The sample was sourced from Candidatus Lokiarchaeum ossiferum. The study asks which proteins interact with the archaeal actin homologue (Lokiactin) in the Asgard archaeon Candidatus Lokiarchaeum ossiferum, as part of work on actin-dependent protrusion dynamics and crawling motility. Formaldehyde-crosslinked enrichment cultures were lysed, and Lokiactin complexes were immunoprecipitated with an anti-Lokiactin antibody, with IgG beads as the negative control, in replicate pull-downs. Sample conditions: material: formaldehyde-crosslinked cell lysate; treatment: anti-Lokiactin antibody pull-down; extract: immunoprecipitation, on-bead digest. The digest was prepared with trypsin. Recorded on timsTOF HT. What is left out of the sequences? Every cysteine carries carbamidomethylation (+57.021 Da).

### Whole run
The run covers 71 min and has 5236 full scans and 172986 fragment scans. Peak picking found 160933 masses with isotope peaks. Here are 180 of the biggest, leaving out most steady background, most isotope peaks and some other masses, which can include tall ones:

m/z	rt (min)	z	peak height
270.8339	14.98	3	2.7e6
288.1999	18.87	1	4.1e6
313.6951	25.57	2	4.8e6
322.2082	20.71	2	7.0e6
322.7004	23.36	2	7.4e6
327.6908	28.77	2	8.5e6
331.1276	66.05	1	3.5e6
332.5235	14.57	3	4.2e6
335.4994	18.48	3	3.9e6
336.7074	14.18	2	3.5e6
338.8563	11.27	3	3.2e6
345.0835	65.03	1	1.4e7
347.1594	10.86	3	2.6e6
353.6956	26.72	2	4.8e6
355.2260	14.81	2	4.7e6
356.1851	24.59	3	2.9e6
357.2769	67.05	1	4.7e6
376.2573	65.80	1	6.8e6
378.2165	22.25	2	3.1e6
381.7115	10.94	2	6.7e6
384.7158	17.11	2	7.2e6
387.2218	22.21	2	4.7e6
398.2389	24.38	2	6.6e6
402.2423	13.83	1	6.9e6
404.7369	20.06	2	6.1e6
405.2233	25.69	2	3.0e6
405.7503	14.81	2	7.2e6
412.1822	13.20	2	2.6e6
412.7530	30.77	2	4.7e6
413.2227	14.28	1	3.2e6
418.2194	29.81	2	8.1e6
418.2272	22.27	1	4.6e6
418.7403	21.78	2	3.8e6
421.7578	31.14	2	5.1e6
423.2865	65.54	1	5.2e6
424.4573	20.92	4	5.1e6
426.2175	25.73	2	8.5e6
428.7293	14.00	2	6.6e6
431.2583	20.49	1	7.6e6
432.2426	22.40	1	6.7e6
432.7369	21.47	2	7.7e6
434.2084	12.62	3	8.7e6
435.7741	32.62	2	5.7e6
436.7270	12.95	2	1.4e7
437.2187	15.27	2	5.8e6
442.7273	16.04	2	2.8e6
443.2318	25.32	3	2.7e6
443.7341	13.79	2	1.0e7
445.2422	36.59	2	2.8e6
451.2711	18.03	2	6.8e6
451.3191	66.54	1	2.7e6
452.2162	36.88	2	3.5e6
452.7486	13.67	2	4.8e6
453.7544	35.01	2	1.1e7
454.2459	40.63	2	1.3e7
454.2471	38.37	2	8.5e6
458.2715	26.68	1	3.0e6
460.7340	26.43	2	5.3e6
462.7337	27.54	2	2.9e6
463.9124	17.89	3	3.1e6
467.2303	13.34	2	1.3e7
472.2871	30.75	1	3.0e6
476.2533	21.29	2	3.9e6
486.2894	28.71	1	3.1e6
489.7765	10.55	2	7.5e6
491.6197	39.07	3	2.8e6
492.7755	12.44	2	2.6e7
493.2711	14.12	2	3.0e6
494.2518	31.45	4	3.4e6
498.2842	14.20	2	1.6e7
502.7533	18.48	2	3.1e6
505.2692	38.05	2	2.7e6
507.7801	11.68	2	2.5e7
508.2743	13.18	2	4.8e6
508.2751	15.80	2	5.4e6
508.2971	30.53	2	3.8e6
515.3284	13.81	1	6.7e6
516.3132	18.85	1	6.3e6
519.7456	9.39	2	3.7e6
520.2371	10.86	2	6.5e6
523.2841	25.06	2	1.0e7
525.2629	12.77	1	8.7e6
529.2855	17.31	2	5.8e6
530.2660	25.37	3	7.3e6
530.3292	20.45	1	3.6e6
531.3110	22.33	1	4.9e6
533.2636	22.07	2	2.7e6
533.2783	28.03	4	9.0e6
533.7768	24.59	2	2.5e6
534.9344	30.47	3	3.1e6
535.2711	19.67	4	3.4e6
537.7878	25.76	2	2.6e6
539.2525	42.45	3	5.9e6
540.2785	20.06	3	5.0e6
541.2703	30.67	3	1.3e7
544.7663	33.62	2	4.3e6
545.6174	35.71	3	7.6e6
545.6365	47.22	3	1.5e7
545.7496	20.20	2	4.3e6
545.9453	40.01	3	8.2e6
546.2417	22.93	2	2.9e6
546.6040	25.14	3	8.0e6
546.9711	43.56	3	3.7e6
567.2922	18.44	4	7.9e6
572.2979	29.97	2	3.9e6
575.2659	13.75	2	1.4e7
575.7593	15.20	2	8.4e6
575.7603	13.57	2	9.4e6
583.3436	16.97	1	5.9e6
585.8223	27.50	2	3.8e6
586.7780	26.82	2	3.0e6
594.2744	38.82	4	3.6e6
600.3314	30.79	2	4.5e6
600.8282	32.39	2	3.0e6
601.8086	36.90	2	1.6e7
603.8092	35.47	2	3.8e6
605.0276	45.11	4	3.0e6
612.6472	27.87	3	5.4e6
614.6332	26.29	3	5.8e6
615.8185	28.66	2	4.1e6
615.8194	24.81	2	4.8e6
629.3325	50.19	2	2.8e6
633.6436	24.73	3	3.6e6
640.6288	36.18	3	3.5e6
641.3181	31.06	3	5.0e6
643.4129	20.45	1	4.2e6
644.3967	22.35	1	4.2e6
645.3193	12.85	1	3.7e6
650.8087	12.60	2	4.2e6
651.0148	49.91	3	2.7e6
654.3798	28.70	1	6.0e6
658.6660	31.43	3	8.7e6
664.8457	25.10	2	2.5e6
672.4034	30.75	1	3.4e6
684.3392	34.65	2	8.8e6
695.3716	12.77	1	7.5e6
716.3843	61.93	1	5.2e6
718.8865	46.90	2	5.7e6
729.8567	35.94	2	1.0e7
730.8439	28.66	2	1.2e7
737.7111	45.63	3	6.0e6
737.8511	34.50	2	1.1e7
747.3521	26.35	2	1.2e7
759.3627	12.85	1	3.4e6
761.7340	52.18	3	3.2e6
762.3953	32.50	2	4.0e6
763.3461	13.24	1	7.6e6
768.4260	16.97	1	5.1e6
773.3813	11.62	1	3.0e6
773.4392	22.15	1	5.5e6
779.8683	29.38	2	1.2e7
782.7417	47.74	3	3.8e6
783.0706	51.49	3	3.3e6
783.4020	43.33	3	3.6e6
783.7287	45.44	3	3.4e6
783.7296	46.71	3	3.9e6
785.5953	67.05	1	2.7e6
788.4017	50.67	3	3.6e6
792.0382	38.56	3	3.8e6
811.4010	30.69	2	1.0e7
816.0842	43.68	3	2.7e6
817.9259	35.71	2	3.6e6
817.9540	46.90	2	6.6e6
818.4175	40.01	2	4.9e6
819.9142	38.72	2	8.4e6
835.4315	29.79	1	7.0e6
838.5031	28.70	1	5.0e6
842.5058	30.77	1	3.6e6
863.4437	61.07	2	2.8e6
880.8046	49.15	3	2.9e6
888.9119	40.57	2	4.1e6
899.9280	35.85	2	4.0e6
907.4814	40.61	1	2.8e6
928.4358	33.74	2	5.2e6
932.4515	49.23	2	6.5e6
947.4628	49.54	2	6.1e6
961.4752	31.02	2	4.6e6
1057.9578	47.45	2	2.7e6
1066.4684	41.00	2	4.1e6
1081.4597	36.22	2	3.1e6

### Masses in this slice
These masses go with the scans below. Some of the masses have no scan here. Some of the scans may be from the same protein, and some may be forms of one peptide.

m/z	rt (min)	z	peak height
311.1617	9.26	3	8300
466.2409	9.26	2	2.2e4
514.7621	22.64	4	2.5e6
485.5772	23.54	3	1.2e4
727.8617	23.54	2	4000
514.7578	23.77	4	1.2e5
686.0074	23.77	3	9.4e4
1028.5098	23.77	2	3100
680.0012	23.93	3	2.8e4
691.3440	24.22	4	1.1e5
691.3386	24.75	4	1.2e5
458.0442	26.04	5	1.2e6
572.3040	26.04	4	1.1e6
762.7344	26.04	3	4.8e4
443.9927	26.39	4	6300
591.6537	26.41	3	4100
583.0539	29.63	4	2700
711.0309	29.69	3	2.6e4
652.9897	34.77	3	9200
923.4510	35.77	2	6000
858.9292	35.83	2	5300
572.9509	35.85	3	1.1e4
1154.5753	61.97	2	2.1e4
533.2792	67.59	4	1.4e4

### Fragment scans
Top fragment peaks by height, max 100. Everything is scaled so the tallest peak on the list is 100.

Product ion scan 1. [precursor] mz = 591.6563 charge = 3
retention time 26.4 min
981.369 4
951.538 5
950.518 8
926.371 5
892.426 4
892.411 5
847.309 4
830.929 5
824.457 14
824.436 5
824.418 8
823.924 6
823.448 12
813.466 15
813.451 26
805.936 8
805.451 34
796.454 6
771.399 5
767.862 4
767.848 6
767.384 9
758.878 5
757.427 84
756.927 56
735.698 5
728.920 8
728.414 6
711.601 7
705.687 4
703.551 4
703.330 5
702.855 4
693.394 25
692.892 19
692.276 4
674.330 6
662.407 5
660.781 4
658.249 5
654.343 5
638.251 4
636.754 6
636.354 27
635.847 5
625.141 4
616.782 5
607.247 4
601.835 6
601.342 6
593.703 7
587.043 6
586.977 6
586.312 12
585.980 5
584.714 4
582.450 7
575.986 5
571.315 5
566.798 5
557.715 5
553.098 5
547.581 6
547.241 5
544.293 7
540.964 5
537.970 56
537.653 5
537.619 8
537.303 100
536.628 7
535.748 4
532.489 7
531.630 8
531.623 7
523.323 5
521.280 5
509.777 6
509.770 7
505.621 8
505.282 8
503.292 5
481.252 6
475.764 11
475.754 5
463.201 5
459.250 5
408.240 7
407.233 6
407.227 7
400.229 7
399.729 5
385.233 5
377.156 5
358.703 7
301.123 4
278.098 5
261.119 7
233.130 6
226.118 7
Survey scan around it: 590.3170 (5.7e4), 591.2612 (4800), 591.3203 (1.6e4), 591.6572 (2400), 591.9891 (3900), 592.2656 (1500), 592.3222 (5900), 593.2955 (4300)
Peptide candidates:
  YPGAIAIHHPNVAEKR [very high]
From: Protease 1 (P15636, Achromobacter lyticus), a common contaminant
Fragment ions: {"226.118": "int. PGA", "233.130": "a2", "261.119": "b2", "358.703": "y6 2+", "407.233": "y7 2+", "459.250": "int. AIHH", "475.764": "y8 2+", "503.292": "y4", "523.323": "int. PGAIAI", "537.303": "y15 3+", "544.293": "y9 2+", "585.980": "precursor-NH3 3+", "586.312": "b11 2+", "635.847": "b12 2+", "636.354": "y11 2+", "692.892": "y12 2+", "693.394": "y12 2+ isotope", "728.414": "y13 2+", "728.920": "y13 2+ isotope", "756.927": "y14 2+", "757.427": "y14 2+ isotope", "796.454": "y15-H2O 2+", "805.451": "y15 2+", "813.451": "y7", "823.448": "b8", "950.518": "y8"}

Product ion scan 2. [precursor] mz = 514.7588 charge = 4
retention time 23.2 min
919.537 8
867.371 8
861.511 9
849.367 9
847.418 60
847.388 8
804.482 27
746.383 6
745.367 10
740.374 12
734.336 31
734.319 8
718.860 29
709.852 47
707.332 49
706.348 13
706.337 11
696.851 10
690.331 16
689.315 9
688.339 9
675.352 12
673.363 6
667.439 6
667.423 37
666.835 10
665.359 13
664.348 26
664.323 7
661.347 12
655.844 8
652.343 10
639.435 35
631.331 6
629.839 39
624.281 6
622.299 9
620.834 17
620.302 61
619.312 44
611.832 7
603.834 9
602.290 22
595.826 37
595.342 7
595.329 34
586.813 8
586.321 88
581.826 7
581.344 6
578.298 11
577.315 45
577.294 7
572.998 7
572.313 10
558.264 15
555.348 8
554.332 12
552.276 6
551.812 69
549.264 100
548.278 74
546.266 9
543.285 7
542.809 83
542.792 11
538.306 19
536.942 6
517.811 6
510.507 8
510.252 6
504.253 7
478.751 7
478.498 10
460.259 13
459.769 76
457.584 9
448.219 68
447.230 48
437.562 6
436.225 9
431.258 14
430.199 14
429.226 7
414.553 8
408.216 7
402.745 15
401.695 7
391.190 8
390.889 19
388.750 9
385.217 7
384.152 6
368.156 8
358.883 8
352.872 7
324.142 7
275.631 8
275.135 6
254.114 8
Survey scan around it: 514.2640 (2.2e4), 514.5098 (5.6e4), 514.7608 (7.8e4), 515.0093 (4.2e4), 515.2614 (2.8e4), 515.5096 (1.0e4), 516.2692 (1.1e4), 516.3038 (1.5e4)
Peptide candidates:
  RVLGQLHGGPSSCSATGTN[+0.9840]R [low]
  RVLGQLHGGPSSCSATGTNR with an M+1 precursor [low]
Either deamidation, or the instrument picked a heavier isotope.
From: Protease 1 (P15636, Achromobacter lyticus), a common contaminant
Fragment ions for the first candidate: {"275.135": "y5 2+", "391.190": "y3", "402.745": "b7 2+", "430.199": "y4-H2O", "431.258": "b8 2+", "448.219": "y4", "459.769": "b9 2+", "510.252": "precursor-H2O 4+", "510.507": "precursor-NH3 4+", "536.942": "b16 3+", "542.809": "b11-H2O 2+", "549.264": "y5", "551.812": "b11 2+", "554.332": "b5", "586.321": "b12-H2O 2+", "586.813": "b12-NH3 2+", "595.329": "b12 2+", "595.826": "b12 2+ isotope", "602.290": "y6-H2O", "620.302": "y6", "639.435": "a6", "666.835": "b13-NH3 2+", "667.423": "b6", "675.352": "b13 2+", "689.315": "y7-H2O", "707.332": "y7", "709.852": "b14-H2O 2+", "718.860": "b14 2+", "745.367": "b15-H2O 2+", "804.482": "b7", "849.367": "y8-H2O", "861.511": "b8", "867.371": "y8"}

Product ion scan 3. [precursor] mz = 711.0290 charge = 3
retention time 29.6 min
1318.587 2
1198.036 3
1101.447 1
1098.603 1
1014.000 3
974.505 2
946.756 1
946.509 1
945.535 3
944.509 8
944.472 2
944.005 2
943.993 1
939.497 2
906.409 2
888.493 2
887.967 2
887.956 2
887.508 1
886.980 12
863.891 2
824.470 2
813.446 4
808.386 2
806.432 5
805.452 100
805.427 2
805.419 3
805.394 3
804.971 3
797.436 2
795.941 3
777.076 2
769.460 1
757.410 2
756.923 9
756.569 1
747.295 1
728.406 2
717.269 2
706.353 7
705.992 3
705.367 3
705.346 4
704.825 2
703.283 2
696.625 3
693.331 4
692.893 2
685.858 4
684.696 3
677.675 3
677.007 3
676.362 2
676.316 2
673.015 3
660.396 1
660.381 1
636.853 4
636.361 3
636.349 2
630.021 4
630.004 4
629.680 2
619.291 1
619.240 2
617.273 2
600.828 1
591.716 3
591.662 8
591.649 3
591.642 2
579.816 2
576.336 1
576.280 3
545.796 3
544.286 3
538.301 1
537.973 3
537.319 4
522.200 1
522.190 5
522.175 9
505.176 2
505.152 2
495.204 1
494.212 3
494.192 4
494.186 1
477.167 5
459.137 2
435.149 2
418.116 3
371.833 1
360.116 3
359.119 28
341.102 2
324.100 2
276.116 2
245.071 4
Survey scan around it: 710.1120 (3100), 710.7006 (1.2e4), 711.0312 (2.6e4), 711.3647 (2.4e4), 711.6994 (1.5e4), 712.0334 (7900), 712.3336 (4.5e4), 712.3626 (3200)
Relative to scan 1, this peptide measures about 358.12 Da heavier. Shared peaks include scan 1's y7, y9 2+, y11 2+, y12 2+, y13 2+, y14 2+ and y15 2+. Moved by the same mass: scan 1's b2 to 619.240 (b5 here).
Peptide candidates:
  DQ[+0.9840]NYPGAIAIHHPNVAEKR [moderate]
  DQN[+0.9840]YPGAIAIHHPNVAEKR [very low]
Localization is not certain.
From: Protease 1 (P15636, Achromobacter lyticus), a common contaminant
Fragment ions for the first candidate: {"359.119": "b3", "494.186": "a4", "505.152": "b4-NH3", "522.190": "b4", "544.286": "y9 2+", "600.828": "y10 2+", "619.240": "b5", "636.349": "y11 2+", "692.893": "y12 2+", "705.346": "precursor-NH3 3+", "728.406": "y13 2+", "747.295": "b7", "756.923": "y14 2+", "805.452": "y15 2+", "813.446": "y7", "886.980": "y16 2+", "906.409": "b17-NH3 2+", "944.005": "y17 2+"}

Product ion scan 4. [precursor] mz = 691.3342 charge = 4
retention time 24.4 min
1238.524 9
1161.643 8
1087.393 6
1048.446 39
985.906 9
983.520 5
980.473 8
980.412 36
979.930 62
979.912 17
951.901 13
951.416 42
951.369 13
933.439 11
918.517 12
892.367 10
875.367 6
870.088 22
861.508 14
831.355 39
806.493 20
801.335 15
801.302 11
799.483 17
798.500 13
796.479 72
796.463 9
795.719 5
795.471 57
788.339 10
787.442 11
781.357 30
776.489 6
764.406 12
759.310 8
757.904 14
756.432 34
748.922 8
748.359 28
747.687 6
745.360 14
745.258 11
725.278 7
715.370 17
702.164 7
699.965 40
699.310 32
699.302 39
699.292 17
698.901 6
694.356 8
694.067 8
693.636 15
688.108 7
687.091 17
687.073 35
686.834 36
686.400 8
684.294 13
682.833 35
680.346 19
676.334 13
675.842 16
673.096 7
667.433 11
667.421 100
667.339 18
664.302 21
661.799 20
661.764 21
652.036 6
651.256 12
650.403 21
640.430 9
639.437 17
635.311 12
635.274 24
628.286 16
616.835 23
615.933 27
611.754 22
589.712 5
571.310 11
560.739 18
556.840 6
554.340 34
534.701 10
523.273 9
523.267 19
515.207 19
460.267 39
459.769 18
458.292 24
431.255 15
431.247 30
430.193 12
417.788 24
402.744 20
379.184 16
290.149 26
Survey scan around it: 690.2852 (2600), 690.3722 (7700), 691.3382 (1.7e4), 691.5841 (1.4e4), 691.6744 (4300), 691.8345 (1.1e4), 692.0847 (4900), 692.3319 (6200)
Peptide candidates:
  RVLGQLHGGPSSCSATGTN[+0.9840]RSDQYGR [moderate]
From: Protease 1 (P15636, Achromobacter lyticus), a common contaminant, if the peptide is right
Fragment ions: {"402.744": "b7 2+", "431.255": "b8 2+", "459.769": "b9 2+", "523.267": "y4", "554.340": "b5", "628.286": "y11 2+", "650.403": "b6-NH3", "667.421": "b6", "686.834": "precursor-H2O 4+", "687.073": "precursor-NH3 4+", "687.091": "precursor-H2O 4+ isotope", "699.302": "y20 3+", "745.360": "b15-H2O 2+", "787.442": "b7-NH3", "861.508": "b8", "918.517": "b9", "951.416": "y18 2+", "979.912": "y19 2+", "980.412": "y19 2+ isotope", "1048.446": "y20 2+", "1238.524": "y11-NH3"}

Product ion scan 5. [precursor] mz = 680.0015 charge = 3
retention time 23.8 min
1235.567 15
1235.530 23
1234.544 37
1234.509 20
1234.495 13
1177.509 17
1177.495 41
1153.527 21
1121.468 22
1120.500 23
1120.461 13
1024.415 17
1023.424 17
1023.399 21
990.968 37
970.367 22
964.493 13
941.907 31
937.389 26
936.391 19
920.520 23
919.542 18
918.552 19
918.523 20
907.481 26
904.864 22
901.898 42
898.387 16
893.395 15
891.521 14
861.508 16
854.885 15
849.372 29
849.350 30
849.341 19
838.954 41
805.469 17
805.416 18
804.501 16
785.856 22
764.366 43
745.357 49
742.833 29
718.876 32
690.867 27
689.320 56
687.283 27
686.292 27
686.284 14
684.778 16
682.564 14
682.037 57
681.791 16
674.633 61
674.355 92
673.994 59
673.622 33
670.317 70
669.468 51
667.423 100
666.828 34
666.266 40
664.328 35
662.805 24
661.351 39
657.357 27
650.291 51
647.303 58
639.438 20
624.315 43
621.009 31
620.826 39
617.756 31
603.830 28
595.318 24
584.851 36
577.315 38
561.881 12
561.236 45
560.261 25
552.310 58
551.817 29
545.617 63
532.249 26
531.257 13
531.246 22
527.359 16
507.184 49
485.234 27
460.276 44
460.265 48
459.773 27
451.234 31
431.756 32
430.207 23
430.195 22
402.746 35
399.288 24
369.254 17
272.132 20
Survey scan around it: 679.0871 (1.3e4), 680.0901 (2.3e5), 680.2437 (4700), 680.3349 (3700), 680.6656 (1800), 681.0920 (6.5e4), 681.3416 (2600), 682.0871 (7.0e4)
Peptide candidates:
  RVLGQLHGGPSSCSATGTN[-17.0265]R [moderate]
From: Protease 1 (P15636, Achromobacter lyticus), a common contaminant, if the peptide is right
Fragment ions: {"272.132": "y2", "369.254": "b3", "402.746": "b7 2+", "430.207": "y4", "459.773": "b9 2+", "531.257": "y5", "551.817": "b11 2+", "595.318": "b12 2+", "617.756": "y13 2+", "666.828": "b13-NH3 2+", "667.423": "b6", "673.994": "precursor-H2O 3+", "686.292": "y14 2+", "689.320": "y7", "742.833": "y15 2+", "745.357": "b15-H2O 2+", "849.350": "y8", "861.508": "b8", "918.523": "b9", "936.391": "y9", "1023.424": "y10", "1120.461": "y11", "1177.495": "y12", "1234.509": "y13"}

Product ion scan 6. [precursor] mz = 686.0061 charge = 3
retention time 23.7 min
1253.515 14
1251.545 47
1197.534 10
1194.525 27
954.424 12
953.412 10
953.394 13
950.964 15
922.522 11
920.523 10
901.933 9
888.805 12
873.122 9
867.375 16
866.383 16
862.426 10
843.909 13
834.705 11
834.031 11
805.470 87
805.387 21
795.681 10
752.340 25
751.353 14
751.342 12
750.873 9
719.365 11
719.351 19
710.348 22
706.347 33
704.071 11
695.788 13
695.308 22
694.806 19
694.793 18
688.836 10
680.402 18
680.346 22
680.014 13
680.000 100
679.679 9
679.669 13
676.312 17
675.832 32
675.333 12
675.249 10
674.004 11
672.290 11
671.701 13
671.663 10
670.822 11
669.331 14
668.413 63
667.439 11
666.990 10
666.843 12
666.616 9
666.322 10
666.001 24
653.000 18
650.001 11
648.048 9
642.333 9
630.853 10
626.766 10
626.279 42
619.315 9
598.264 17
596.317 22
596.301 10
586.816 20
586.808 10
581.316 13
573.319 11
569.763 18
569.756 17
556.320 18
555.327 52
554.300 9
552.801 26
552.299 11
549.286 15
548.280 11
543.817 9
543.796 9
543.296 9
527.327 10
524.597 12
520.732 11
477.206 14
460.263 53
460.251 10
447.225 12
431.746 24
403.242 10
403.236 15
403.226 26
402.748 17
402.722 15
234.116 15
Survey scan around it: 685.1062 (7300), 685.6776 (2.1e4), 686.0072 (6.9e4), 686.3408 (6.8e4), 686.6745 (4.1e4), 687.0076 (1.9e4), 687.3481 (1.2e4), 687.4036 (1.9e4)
Peptide candidates:
  RVLGQ[+0.9840]LHGGPSSCSATGTNR [high]
From: Protease 1 (P15636, Achromobacter lyticus), a common contaminant
Fragment ions: {"403.236": "b7 2+", "431.746": "b8 2+", "447.225": "y4", "460.263": "b9 2+", "477.206": "y9 2+", "520.732": "y10 2+", "527.327": "a5", "543.296": "b11-H2O 2+", "543.796": "b11-NH3 2+", "548.280": "y5", "552.299": "b11 2+", "555.327": "b5", "586.816": "b12-H2O 2+", "619.315": "y6", "626.279": "y13 2+", "668.413": "b6", "675.832": "b13 2+", "680.000": "precursor-H2O 3+", "694.806": "y14 2+", "695.308": "y14 2+ isotope", "706.347": "y7", "710.348": "b14-H2O 2+", "719.351": "b14 2+", "751.342": "y15 2+", "805.387": "b16 2+", "805.470": "b7", "866.383": "y8", "953.412": "y9", "1194.525": "y12", "1251.545": "y13"}

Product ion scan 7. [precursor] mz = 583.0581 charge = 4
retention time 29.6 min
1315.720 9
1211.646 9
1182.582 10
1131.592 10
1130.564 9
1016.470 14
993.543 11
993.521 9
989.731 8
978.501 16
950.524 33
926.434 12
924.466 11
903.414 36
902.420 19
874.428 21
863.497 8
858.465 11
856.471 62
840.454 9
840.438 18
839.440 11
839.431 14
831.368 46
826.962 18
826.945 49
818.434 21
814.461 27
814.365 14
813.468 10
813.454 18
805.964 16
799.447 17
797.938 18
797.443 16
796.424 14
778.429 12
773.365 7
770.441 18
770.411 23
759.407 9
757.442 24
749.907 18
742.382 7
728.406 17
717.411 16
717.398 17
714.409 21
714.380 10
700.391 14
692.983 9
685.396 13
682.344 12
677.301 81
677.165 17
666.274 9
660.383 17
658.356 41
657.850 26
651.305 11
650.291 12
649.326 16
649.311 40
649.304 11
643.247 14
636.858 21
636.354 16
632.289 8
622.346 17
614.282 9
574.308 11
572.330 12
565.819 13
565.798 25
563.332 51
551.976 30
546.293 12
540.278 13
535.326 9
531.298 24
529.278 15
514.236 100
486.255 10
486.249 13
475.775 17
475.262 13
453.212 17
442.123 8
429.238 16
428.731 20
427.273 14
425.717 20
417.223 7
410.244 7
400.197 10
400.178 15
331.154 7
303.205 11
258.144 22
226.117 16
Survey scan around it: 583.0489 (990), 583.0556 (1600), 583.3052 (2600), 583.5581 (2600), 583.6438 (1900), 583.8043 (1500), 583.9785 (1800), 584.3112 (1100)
Peptide candidates:
  RDQNYPGAIAIHHPNVAEK[+43.0058]R [moderate]
From: Protease 1 (P15636, Achromobacter lyticus), a common contaminant, if the peptide is right
Fragment ions: {"226.117": "int. PGA", "400.197": "b3", "428.731": "y7 2+", "475.262": "y3", "514.236": "b4", "529.278": "y4-NH3", "546.293": "y4", "565.798": "y9 2+", "622.346": "y10 2+", "649.304": "a5", "657.850": "y11 2+", "658.356": "y11 2+ isotope", "677.301": "b5", "714.409": "y12 2+", "742.382": "y6-NH3", "749.907": "y13 2+", "759.407": "y6", "778.429": "y14 2+", "818.434": "y15-NH3 2+", "826.945": "y15 2+", "831.368": "b7", "839.440": "y7-NH3", "856.471": "y7", "902.420": "b8", "993.521": "y8", "1130.564": "y9", "1182.582": "b11-NH3"}

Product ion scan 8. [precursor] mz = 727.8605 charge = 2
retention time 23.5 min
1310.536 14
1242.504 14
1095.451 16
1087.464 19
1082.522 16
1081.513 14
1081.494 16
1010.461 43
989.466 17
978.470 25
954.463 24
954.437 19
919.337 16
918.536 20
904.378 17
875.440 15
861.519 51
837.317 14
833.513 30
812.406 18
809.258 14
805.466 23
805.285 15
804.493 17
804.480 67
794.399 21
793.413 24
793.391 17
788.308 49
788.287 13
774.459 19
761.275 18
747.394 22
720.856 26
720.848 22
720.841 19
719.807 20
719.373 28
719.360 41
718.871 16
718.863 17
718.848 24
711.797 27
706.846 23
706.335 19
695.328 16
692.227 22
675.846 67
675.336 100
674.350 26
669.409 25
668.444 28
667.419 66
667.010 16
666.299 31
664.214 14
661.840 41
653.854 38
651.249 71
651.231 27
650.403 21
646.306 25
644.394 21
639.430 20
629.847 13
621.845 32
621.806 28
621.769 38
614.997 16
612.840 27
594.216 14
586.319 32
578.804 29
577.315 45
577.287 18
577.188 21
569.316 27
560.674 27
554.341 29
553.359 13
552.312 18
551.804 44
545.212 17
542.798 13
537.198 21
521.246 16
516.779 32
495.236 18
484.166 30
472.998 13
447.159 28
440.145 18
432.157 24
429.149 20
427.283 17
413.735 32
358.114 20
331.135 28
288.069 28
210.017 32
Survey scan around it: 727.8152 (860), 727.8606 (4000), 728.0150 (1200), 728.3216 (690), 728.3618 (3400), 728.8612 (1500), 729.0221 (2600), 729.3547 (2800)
Peptide candidates:
  RVLGQLHGGPSSCS [very high]
From: Protease 1 (P15636, Achromobacter lyticus), a common contaminant
Fragment ions: {"432.157": "int. PSSC", "440.145": "y4", "537.198": "y5", "542.798": "b11-H2O 2+", "551.804": "b11 2+", "554.341": "b5", "586.319": "b12-H2O 2+", "594.216": "y6", "639.430": "a6", "650.403": "b6-NH3", "651.249": "y7", "667.419": "b6", "675.336": "b13 2+", "718.863": "precursor-H2O 2+", "719.360": "precursor-NH3 2+", "788.308": "y8", "804.480": "b7", "833.513": "a8", "861.519": "b8", "918.536": "b9"}

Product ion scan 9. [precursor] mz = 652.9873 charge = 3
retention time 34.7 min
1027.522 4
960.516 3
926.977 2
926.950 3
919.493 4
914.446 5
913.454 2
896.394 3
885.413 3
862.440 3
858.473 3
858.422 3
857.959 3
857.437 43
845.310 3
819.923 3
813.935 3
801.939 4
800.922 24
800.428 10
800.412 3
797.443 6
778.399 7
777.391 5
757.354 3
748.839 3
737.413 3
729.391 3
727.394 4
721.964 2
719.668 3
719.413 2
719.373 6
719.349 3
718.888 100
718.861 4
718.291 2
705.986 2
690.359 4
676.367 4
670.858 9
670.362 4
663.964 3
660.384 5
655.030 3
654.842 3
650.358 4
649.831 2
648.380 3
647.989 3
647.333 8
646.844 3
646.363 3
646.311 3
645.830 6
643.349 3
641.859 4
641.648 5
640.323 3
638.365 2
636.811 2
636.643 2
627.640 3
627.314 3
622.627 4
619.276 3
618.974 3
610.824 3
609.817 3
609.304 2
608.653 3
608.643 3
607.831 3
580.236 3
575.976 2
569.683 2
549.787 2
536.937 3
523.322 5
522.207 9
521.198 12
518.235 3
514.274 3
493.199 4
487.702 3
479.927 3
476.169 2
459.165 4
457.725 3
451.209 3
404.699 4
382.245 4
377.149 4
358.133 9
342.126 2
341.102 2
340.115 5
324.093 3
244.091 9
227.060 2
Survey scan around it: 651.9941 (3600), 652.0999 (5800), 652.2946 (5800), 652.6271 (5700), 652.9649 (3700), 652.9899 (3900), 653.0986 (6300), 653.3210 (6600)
Peptide candidates:
  DQNYPGAIAIHHPN[-17.0265]VAEK [low]
From: Protease 1 (P15636, Achromobacter lyticus), a common contaminant, if the peptide is right
Fragment ions: {"244.091": "b2", "358.133": "b3", "457.725": "y8 2+", "493.199": "a4", "514.274": "y9 2+", "521.198": "b4", "523.322": "int. PGAIAI", "549.787": "y10 2+", "640.323": "y6", "641.859": "y12 2+", "670.362": "y13 2+", "718.888": "y14 2+", "777.391": "y7", "800.412": "y15 2+", "857.437": "y16 2+", "914.446": "y8", "1027.522": "y9"}

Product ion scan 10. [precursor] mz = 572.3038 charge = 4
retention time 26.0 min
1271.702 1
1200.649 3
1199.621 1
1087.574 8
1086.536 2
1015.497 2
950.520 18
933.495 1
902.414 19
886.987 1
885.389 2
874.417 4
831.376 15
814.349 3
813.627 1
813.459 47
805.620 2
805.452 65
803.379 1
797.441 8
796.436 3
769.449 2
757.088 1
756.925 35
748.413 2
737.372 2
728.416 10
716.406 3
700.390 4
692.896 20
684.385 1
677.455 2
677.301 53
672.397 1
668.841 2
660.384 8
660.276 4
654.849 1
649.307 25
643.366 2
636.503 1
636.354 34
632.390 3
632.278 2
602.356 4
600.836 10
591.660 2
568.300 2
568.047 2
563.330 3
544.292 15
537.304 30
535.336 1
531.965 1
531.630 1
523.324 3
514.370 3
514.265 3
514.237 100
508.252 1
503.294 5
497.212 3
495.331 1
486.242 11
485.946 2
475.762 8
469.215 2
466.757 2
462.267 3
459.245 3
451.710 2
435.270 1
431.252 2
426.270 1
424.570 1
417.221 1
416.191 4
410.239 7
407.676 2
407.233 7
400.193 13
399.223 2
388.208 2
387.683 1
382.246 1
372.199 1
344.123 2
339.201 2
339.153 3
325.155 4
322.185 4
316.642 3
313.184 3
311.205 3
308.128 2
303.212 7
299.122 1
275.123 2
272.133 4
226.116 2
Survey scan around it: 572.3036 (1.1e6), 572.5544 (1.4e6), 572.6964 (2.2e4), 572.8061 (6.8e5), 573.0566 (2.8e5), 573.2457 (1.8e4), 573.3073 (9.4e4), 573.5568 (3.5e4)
Compared with scan 1, this peptide measures about 513.24 Da heavier. The peaks in common include that scan's y8 2+, y9 2+, y11 2+, y12 2+, y13 2+, y14 2+, y15 2+ and y15 3+.
Peptide candidates:
  RDQNYPGAIAIHHPNVAEKR [very high]
From: Protease 1 (P15636, Achromobacter lyticus), a common contaminant
Fragment ions: {"272.133": "b2", "275.123": "int. HH", "303.212": "y2", "322.185": "int. AIH", "339.153": "b5 2+", "339.201": "int. PGAI", "372.199": "a3", "387.683": "b6 2+", "388.208": "int. IHH", "400.193": "b3", "407.233": "y7 2+", "407.676": "b7-NH3 2+", "410.239": "int. PGAIA", "416.191": "b7 2+", "424.570": "y11 3+", "435.270": "int. IAIH", "451.710": "b8 2+", "459.245": "int. AIHH", "462.267": "y12 3+", "466.757": "y8-H2O 2+", "475.762": "y8 2+", "485.946": "y13 3+", "486.242": "a4", "497.212": "b4-NH3", "503.294": "y4", "508.252": "b9 2+", "514.237": "b4", "523.324": "int. PGAIAI", "537.304": "y15 3+", "544.292": "y9 2+", "568.047": "precursor-NH3 4+", "568.300": "precursor-NH3 4+ isotope", "591.660": "y16 3+", "600.836": "y10 2+", "636.354": "y11 2+", "649.307": "a5", "660.276": "b5-NH3", "668.841": "b12 2+", "677.301": "b5", "684.385": "y12-NH3 2+", "692.896": "y12 2+", "716.406": "y6", "728.416": "y13 2+", "737.372": "b13 2+", "748.413": "y14-NH3 2+", "756.925": "y14 2+", "796.436": "y7-NH3", "803.379": "a7", "805.452": "y15 2+", "813.459": "y7", "814.349": "b7-NH3", "831.376": "b7", "874.417": "a8", "885.389": "b8-NH3", "886.987": "y16 2+", "902.414": "b8", "933.495": "y8-NH3", "950.520": "y8", "1015.497": "b9", "1086.536": "b10", "1087.574": "y9", "1199.621": "b11", "1271.702": "y11"}

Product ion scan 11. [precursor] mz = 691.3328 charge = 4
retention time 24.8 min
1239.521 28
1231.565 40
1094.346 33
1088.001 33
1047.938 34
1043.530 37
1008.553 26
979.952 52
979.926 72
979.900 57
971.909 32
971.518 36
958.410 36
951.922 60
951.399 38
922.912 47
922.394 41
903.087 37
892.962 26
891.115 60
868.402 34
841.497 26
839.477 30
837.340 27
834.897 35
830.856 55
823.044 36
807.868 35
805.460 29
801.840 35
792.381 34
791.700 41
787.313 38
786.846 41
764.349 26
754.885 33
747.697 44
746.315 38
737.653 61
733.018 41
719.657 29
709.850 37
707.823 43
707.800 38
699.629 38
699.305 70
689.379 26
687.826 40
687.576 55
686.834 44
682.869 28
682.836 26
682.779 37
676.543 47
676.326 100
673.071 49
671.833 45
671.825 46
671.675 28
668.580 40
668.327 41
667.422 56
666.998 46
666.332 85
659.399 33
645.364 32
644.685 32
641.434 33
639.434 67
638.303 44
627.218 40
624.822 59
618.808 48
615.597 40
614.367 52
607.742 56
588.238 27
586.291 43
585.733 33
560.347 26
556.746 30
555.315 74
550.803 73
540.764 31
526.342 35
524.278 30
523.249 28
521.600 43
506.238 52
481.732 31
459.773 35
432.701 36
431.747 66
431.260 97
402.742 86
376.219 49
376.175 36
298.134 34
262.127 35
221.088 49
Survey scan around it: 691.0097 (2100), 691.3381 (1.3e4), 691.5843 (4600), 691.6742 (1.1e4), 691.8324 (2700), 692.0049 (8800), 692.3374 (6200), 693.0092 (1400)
Peptide candidates: no peptide assigned

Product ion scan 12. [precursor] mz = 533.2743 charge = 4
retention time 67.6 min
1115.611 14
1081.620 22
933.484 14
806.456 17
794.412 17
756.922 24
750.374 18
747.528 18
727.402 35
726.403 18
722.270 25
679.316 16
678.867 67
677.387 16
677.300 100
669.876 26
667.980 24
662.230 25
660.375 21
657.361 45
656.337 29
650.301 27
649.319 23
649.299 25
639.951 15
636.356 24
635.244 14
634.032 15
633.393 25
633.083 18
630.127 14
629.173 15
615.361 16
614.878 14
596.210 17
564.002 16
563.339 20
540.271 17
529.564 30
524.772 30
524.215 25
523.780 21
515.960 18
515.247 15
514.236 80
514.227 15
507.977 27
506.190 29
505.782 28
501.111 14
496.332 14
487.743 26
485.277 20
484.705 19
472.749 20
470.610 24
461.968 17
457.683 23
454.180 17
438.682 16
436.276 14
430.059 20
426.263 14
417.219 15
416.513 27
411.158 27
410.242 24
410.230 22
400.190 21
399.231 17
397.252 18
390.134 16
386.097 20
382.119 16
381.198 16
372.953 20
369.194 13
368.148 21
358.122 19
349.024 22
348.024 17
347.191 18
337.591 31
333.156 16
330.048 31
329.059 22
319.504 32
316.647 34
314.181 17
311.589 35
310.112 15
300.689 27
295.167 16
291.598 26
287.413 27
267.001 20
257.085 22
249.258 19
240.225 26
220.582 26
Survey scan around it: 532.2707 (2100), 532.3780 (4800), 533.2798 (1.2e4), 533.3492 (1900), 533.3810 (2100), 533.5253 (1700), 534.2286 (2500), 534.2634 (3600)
Compared with scan 10, this peptide measures about 156.12 Da lighter. The peaks in common include that scan's b3, b4 and b5. Shifted by that mass, divided by the ion's charge: scan 10's y8 to 794.412 (y7 here), y12 3+ to 410.230 (y11 3+ here), y14 2+ to 678.867 (y13 2+ here), y15 2+ to 727.402 (y14 2+ here), y15 3+ to 485.277 (y14 3+ here).
Peptide candidates:
  RDQNYPGAIAIHHPNVAEK [very high]
From: Protease 1 (P15636, Achromobacter lyticus), a common contaminant
Fragment ions: {"347.191": "y3", "400.190": "b3", "410.230": "y11 3+", "410.242": "int. PGAIA", "485.277": "y14 3+", "514.236": "b4", "649.299": "a5", "657.361": "y6", "669.876": "y13-H2O 2+", "677.300": "b5", "678.867": "y13 2+", "727.402": "y14 2+", "794.412": "y7", "1115.611": "y10"}

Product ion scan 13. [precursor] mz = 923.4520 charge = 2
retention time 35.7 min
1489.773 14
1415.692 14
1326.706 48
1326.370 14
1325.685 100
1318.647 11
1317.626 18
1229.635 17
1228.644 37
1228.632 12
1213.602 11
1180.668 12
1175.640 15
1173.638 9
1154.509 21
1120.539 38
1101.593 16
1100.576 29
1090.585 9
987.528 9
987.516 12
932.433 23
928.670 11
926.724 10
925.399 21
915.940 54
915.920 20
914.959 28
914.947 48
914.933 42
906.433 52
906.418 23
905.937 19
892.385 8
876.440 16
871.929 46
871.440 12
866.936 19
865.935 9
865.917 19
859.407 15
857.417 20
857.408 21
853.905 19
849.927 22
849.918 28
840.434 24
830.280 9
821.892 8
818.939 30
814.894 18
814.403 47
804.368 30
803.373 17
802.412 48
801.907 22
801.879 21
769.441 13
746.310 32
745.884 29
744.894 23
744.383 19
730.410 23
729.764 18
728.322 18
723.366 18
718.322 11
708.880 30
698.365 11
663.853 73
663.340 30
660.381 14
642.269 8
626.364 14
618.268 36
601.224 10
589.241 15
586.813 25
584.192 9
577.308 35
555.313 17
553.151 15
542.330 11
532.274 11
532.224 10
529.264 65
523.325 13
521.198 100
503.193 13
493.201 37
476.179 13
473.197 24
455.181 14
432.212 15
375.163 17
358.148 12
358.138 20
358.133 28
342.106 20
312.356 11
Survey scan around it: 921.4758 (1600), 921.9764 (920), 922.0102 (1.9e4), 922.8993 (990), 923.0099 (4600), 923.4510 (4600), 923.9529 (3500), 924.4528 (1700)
Peptide candidates:
  DQNYPGAIAIHHPNVAE [very high]
From: Protease 1 (P15636, Achromobacter lyticus), a common contaminant
Fragment ions: {"358.138": "b3", "432.212": "y4", "493.201": "a4", "503.193": "b4-H2O", "521.198": "b4", "523.325": "int. PGAIAI", "529.264": "y5", "577.308": "y11-H2O 2+", "601.224": "b5-NH3", "663.340": "y13 2+", "744.894": "y14 2+", "746.310": "b7", "801.907": "y15 2+", "803.373": "y7", "814.403": "b15 2+", "849.918": "b16 2+", "857.417": "y16-NH3 2+", "859.407": "b8", "865.935": "y16 2+", "914.933": "precursor-NH3 2+", "987.516": "y9", "1100.576": "y10", "1228.644": "y12", "1317.626": "b12", "1325.685": "y13"}

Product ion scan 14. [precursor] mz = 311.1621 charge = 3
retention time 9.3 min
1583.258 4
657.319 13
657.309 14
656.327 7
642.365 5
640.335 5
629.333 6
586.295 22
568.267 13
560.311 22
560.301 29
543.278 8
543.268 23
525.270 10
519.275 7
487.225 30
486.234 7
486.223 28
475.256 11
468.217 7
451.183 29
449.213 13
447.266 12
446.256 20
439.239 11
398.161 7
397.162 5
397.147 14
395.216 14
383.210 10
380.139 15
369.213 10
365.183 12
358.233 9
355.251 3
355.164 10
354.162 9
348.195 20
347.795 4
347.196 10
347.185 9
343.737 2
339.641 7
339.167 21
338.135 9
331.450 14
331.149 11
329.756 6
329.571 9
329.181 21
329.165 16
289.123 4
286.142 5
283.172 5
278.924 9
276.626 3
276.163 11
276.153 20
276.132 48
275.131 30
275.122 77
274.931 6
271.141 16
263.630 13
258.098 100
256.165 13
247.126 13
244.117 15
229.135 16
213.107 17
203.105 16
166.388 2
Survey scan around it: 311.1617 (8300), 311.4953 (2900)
Peptide candidates:
  HHPNVAEK [very high]
From: Protease 1 (P15636, Achromobacter lyticus), a common contaminant
Fragment ions: {"247.126": "a2", "275.122": "b2", "276.153": "y2", "329.181": "y6 2+", "347.196": "y3", "354.162": "b3-H2O", "446.256": "y4", "468.217": "b4-H2O", "486.223": "b4", "543.278": "y5-NH3", "560.301": "y5", "568.267": "b5-NH3", "640.335": "y6-NH3", "656.327": "b6"}

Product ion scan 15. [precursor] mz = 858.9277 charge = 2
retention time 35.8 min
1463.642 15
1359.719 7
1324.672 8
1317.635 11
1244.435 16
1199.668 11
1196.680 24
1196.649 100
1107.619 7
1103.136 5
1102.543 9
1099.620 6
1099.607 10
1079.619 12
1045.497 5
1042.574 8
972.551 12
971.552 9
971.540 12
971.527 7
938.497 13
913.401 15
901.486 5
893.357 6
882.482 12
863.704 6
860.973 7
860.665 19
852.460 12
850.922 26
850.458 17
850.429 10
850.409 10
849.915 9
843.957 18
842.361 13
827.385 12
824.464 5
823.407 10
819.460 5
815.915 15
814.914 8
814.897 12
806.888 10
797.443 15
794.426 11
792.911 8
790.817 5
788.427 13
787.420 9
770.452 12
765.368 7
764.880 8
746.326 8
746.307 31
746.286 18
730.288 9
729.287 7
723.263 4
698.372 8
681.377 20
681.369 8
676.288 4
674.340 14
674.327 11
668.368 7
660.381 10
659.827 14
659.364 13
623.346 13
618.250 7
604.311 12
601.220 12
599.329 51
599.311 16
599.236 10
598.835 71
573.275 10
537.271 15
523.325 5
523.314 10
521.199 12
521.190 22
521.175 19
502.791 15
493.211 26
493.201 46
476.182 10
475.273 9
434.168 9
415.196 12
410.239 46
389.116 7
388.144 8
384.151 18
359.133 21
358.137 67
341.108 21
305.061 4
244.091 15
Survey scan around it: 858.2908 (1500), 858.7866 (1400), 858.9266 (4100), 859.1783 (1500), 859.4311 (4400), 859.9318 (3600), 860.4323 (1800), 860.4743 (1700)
Against scan 13, this peptide measures about 129.05 Da lighter. Shared peaks include scan 13's b3, b4, b7 and b12. Shifted by that mass: scan 13's y7 to 674.340 (y6 here), y10 to 971.540 (y9 here), y12 to 1099.607 (y11 here), y13 to 1196.649 (y12 here).
Peptide candidates:
  DQNYPGAIAIHHPNVA [very high]
From: Protease 1 (P15636, Achromobacter lyticus), a common contaminant
Fragment ions: {"244.091": "b2", "341.108": "b3-NH3", "358.137": "b3", "410.239": "int. PGAIA", "493.201": "a4", "521.199": "b4", "523.325": "int. PGAIAI", "537.271": "y5", "598.835": "y12 2+", "601.220": "b5-NH3", "618.250": "b5", "674.340": "y6", "729.287": "b7-NH3", "746.307": "b7", "764.880": "b14 2+", "787.420": "y7", "792.911": "y15-NH3 2+", "842.361": "b8-NH3", "849.915": "precursor-H2O 2+", "850.409": "precursor-NH3 2+", "913.401": "b9-NH3", "971.540": "y9", "972.551": "y9 isotope", "1042.574": "y10", "1099.607": "y11", "1196.649": "y12", "1317.635": "b12", "1359.719": "y13"}

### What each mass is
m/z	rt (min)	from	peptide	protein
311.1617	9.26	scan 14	HHPNVAEK	Protease 1 (P15636) of Achromobacter lyticus, a contaminant
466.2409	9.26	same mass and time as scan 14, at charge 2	HHPNVAEK	Protease 1 (P15636) of Achromobacter lyticus, a contaminant
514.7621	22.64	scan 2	RVLGQLHGGPSSCSATGTN[+0.9840]R (uncertain)	Protease 1 (P15636) of Achromobacter lyticus, a contaminant
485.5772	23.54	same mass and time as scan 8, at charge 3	RVLGQLHGGPSSCS	Protease 1 (P15636) of Achromobacter lyticus, a contaminant
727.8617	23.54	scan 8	RVLGQLHGGPSSCS	Protease 1 (P15636) of Achromobacter lyticus, a contaminant
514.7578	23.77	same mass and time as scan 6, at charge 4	RVLGQ[+0.9840]LHGGPSSCSATGTNR	Protease 1 (P15636) of Achromobacter lyticus, a contaminant
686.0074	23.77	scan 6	RVLGQ[+0.9840]LHGGPSSCSATGTNR	Protease 1 (P15636) of Achromobacter lyticus, a contaminant
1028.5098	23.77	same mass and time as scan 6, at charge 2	RVLGQ[+0.9840]LHGGPSSCSATGTNR	Protease 1 (P15636) of Achromobacter lyticus, a contaminant
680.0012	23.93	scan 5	RVLGQLHGGPSSCSATGTN[-17.0265]R (uncertain)	Protease 1 (P15636) of Achromobacter lyticus, a contaminant, if the peptide is right
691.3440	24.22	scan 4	RVLGQLHGGPSSCSATGTN[+0.9840]RSDQYGR (uncertain)	Protease 1 (P15636) of Achromobacter lyticus, a contaminant, if the peptide is right
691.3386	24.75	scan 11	unknown	-
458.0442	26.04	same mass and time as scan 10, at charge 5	RDQNYPGAIAIHHPNVAEKR	Protease 1 (P15636) of Achromobacter lyticus, a contaminant
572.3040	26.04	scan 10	RDQNYPGAIAIHHPNVAEKR	Protease 1 (P15636) of Achromobacter lyticus, a contaminant
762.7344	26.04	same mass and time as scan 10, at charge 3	RDQNYPGAIAIHHPNVAEKR	Protease 1 (P15636) of Achromobacter lyticus, a contaminant
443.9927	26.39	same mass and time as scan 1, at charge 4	YPGAIAIHHPNVAEKR	Protease 1 (P15636) of Achromobacter lyticus, a contaminant
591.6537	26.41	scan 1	YPGAIAIHHPNVAEKR	Protease 1 (P15636) of Achromobacter lyticus, a contaminant
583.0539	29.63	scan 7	RDQNYPGAIAIHHPNVAEK[+43.0058]R (uncertain)	Protease 1 (P15636) of Achromobacter lyticus, a contaminant, if the peptide is right
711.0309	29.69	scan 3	DQ[+0.9840]NYPGAIAIHHPNVAEKR (site uncertain)	Protease 1 (P15636) of Achromobacter lyticus, a contaminant
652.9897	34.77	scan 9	DQNYPGAIAIHHPN[-17.0265]VAEK (uncertain)	Protease 1 (P15636) of Achromobacter lyticus, a contaminant, if the peptide is right
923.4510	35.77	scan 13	DQNYPGAIAIHHPNVAE	Protease 1 (P15636) of Achromobacter lyticus, a contaminant
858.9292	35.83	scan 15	DQNYPGAIAIHHPNVA	Protease 1 (P15636) of Achromobacter lyticus, a contaminant
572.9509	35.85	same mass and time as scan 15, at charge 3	DQNYPGAIAIHHPNVA	Protease 1 (P15636) of Achromobacter lyticus, a contaminant
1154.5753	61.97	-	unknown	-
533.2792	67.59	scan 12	RDQNYPGAIAIHHPNVAEK	Protease 1 (P15636) of Achromobacter lyticus, a contaminant

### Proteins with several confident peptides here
- Scans 1, 2, 3, 6, 8, 10, 12, 13, 14 and 15: 9 peptides of Protease 1 (P15636, Achromobacter lyticus), a common contaminant. These scans cover residues 342-361 and 409-428 of its 653 residues. Scans 4, 5, 7 and 9 may belong here too.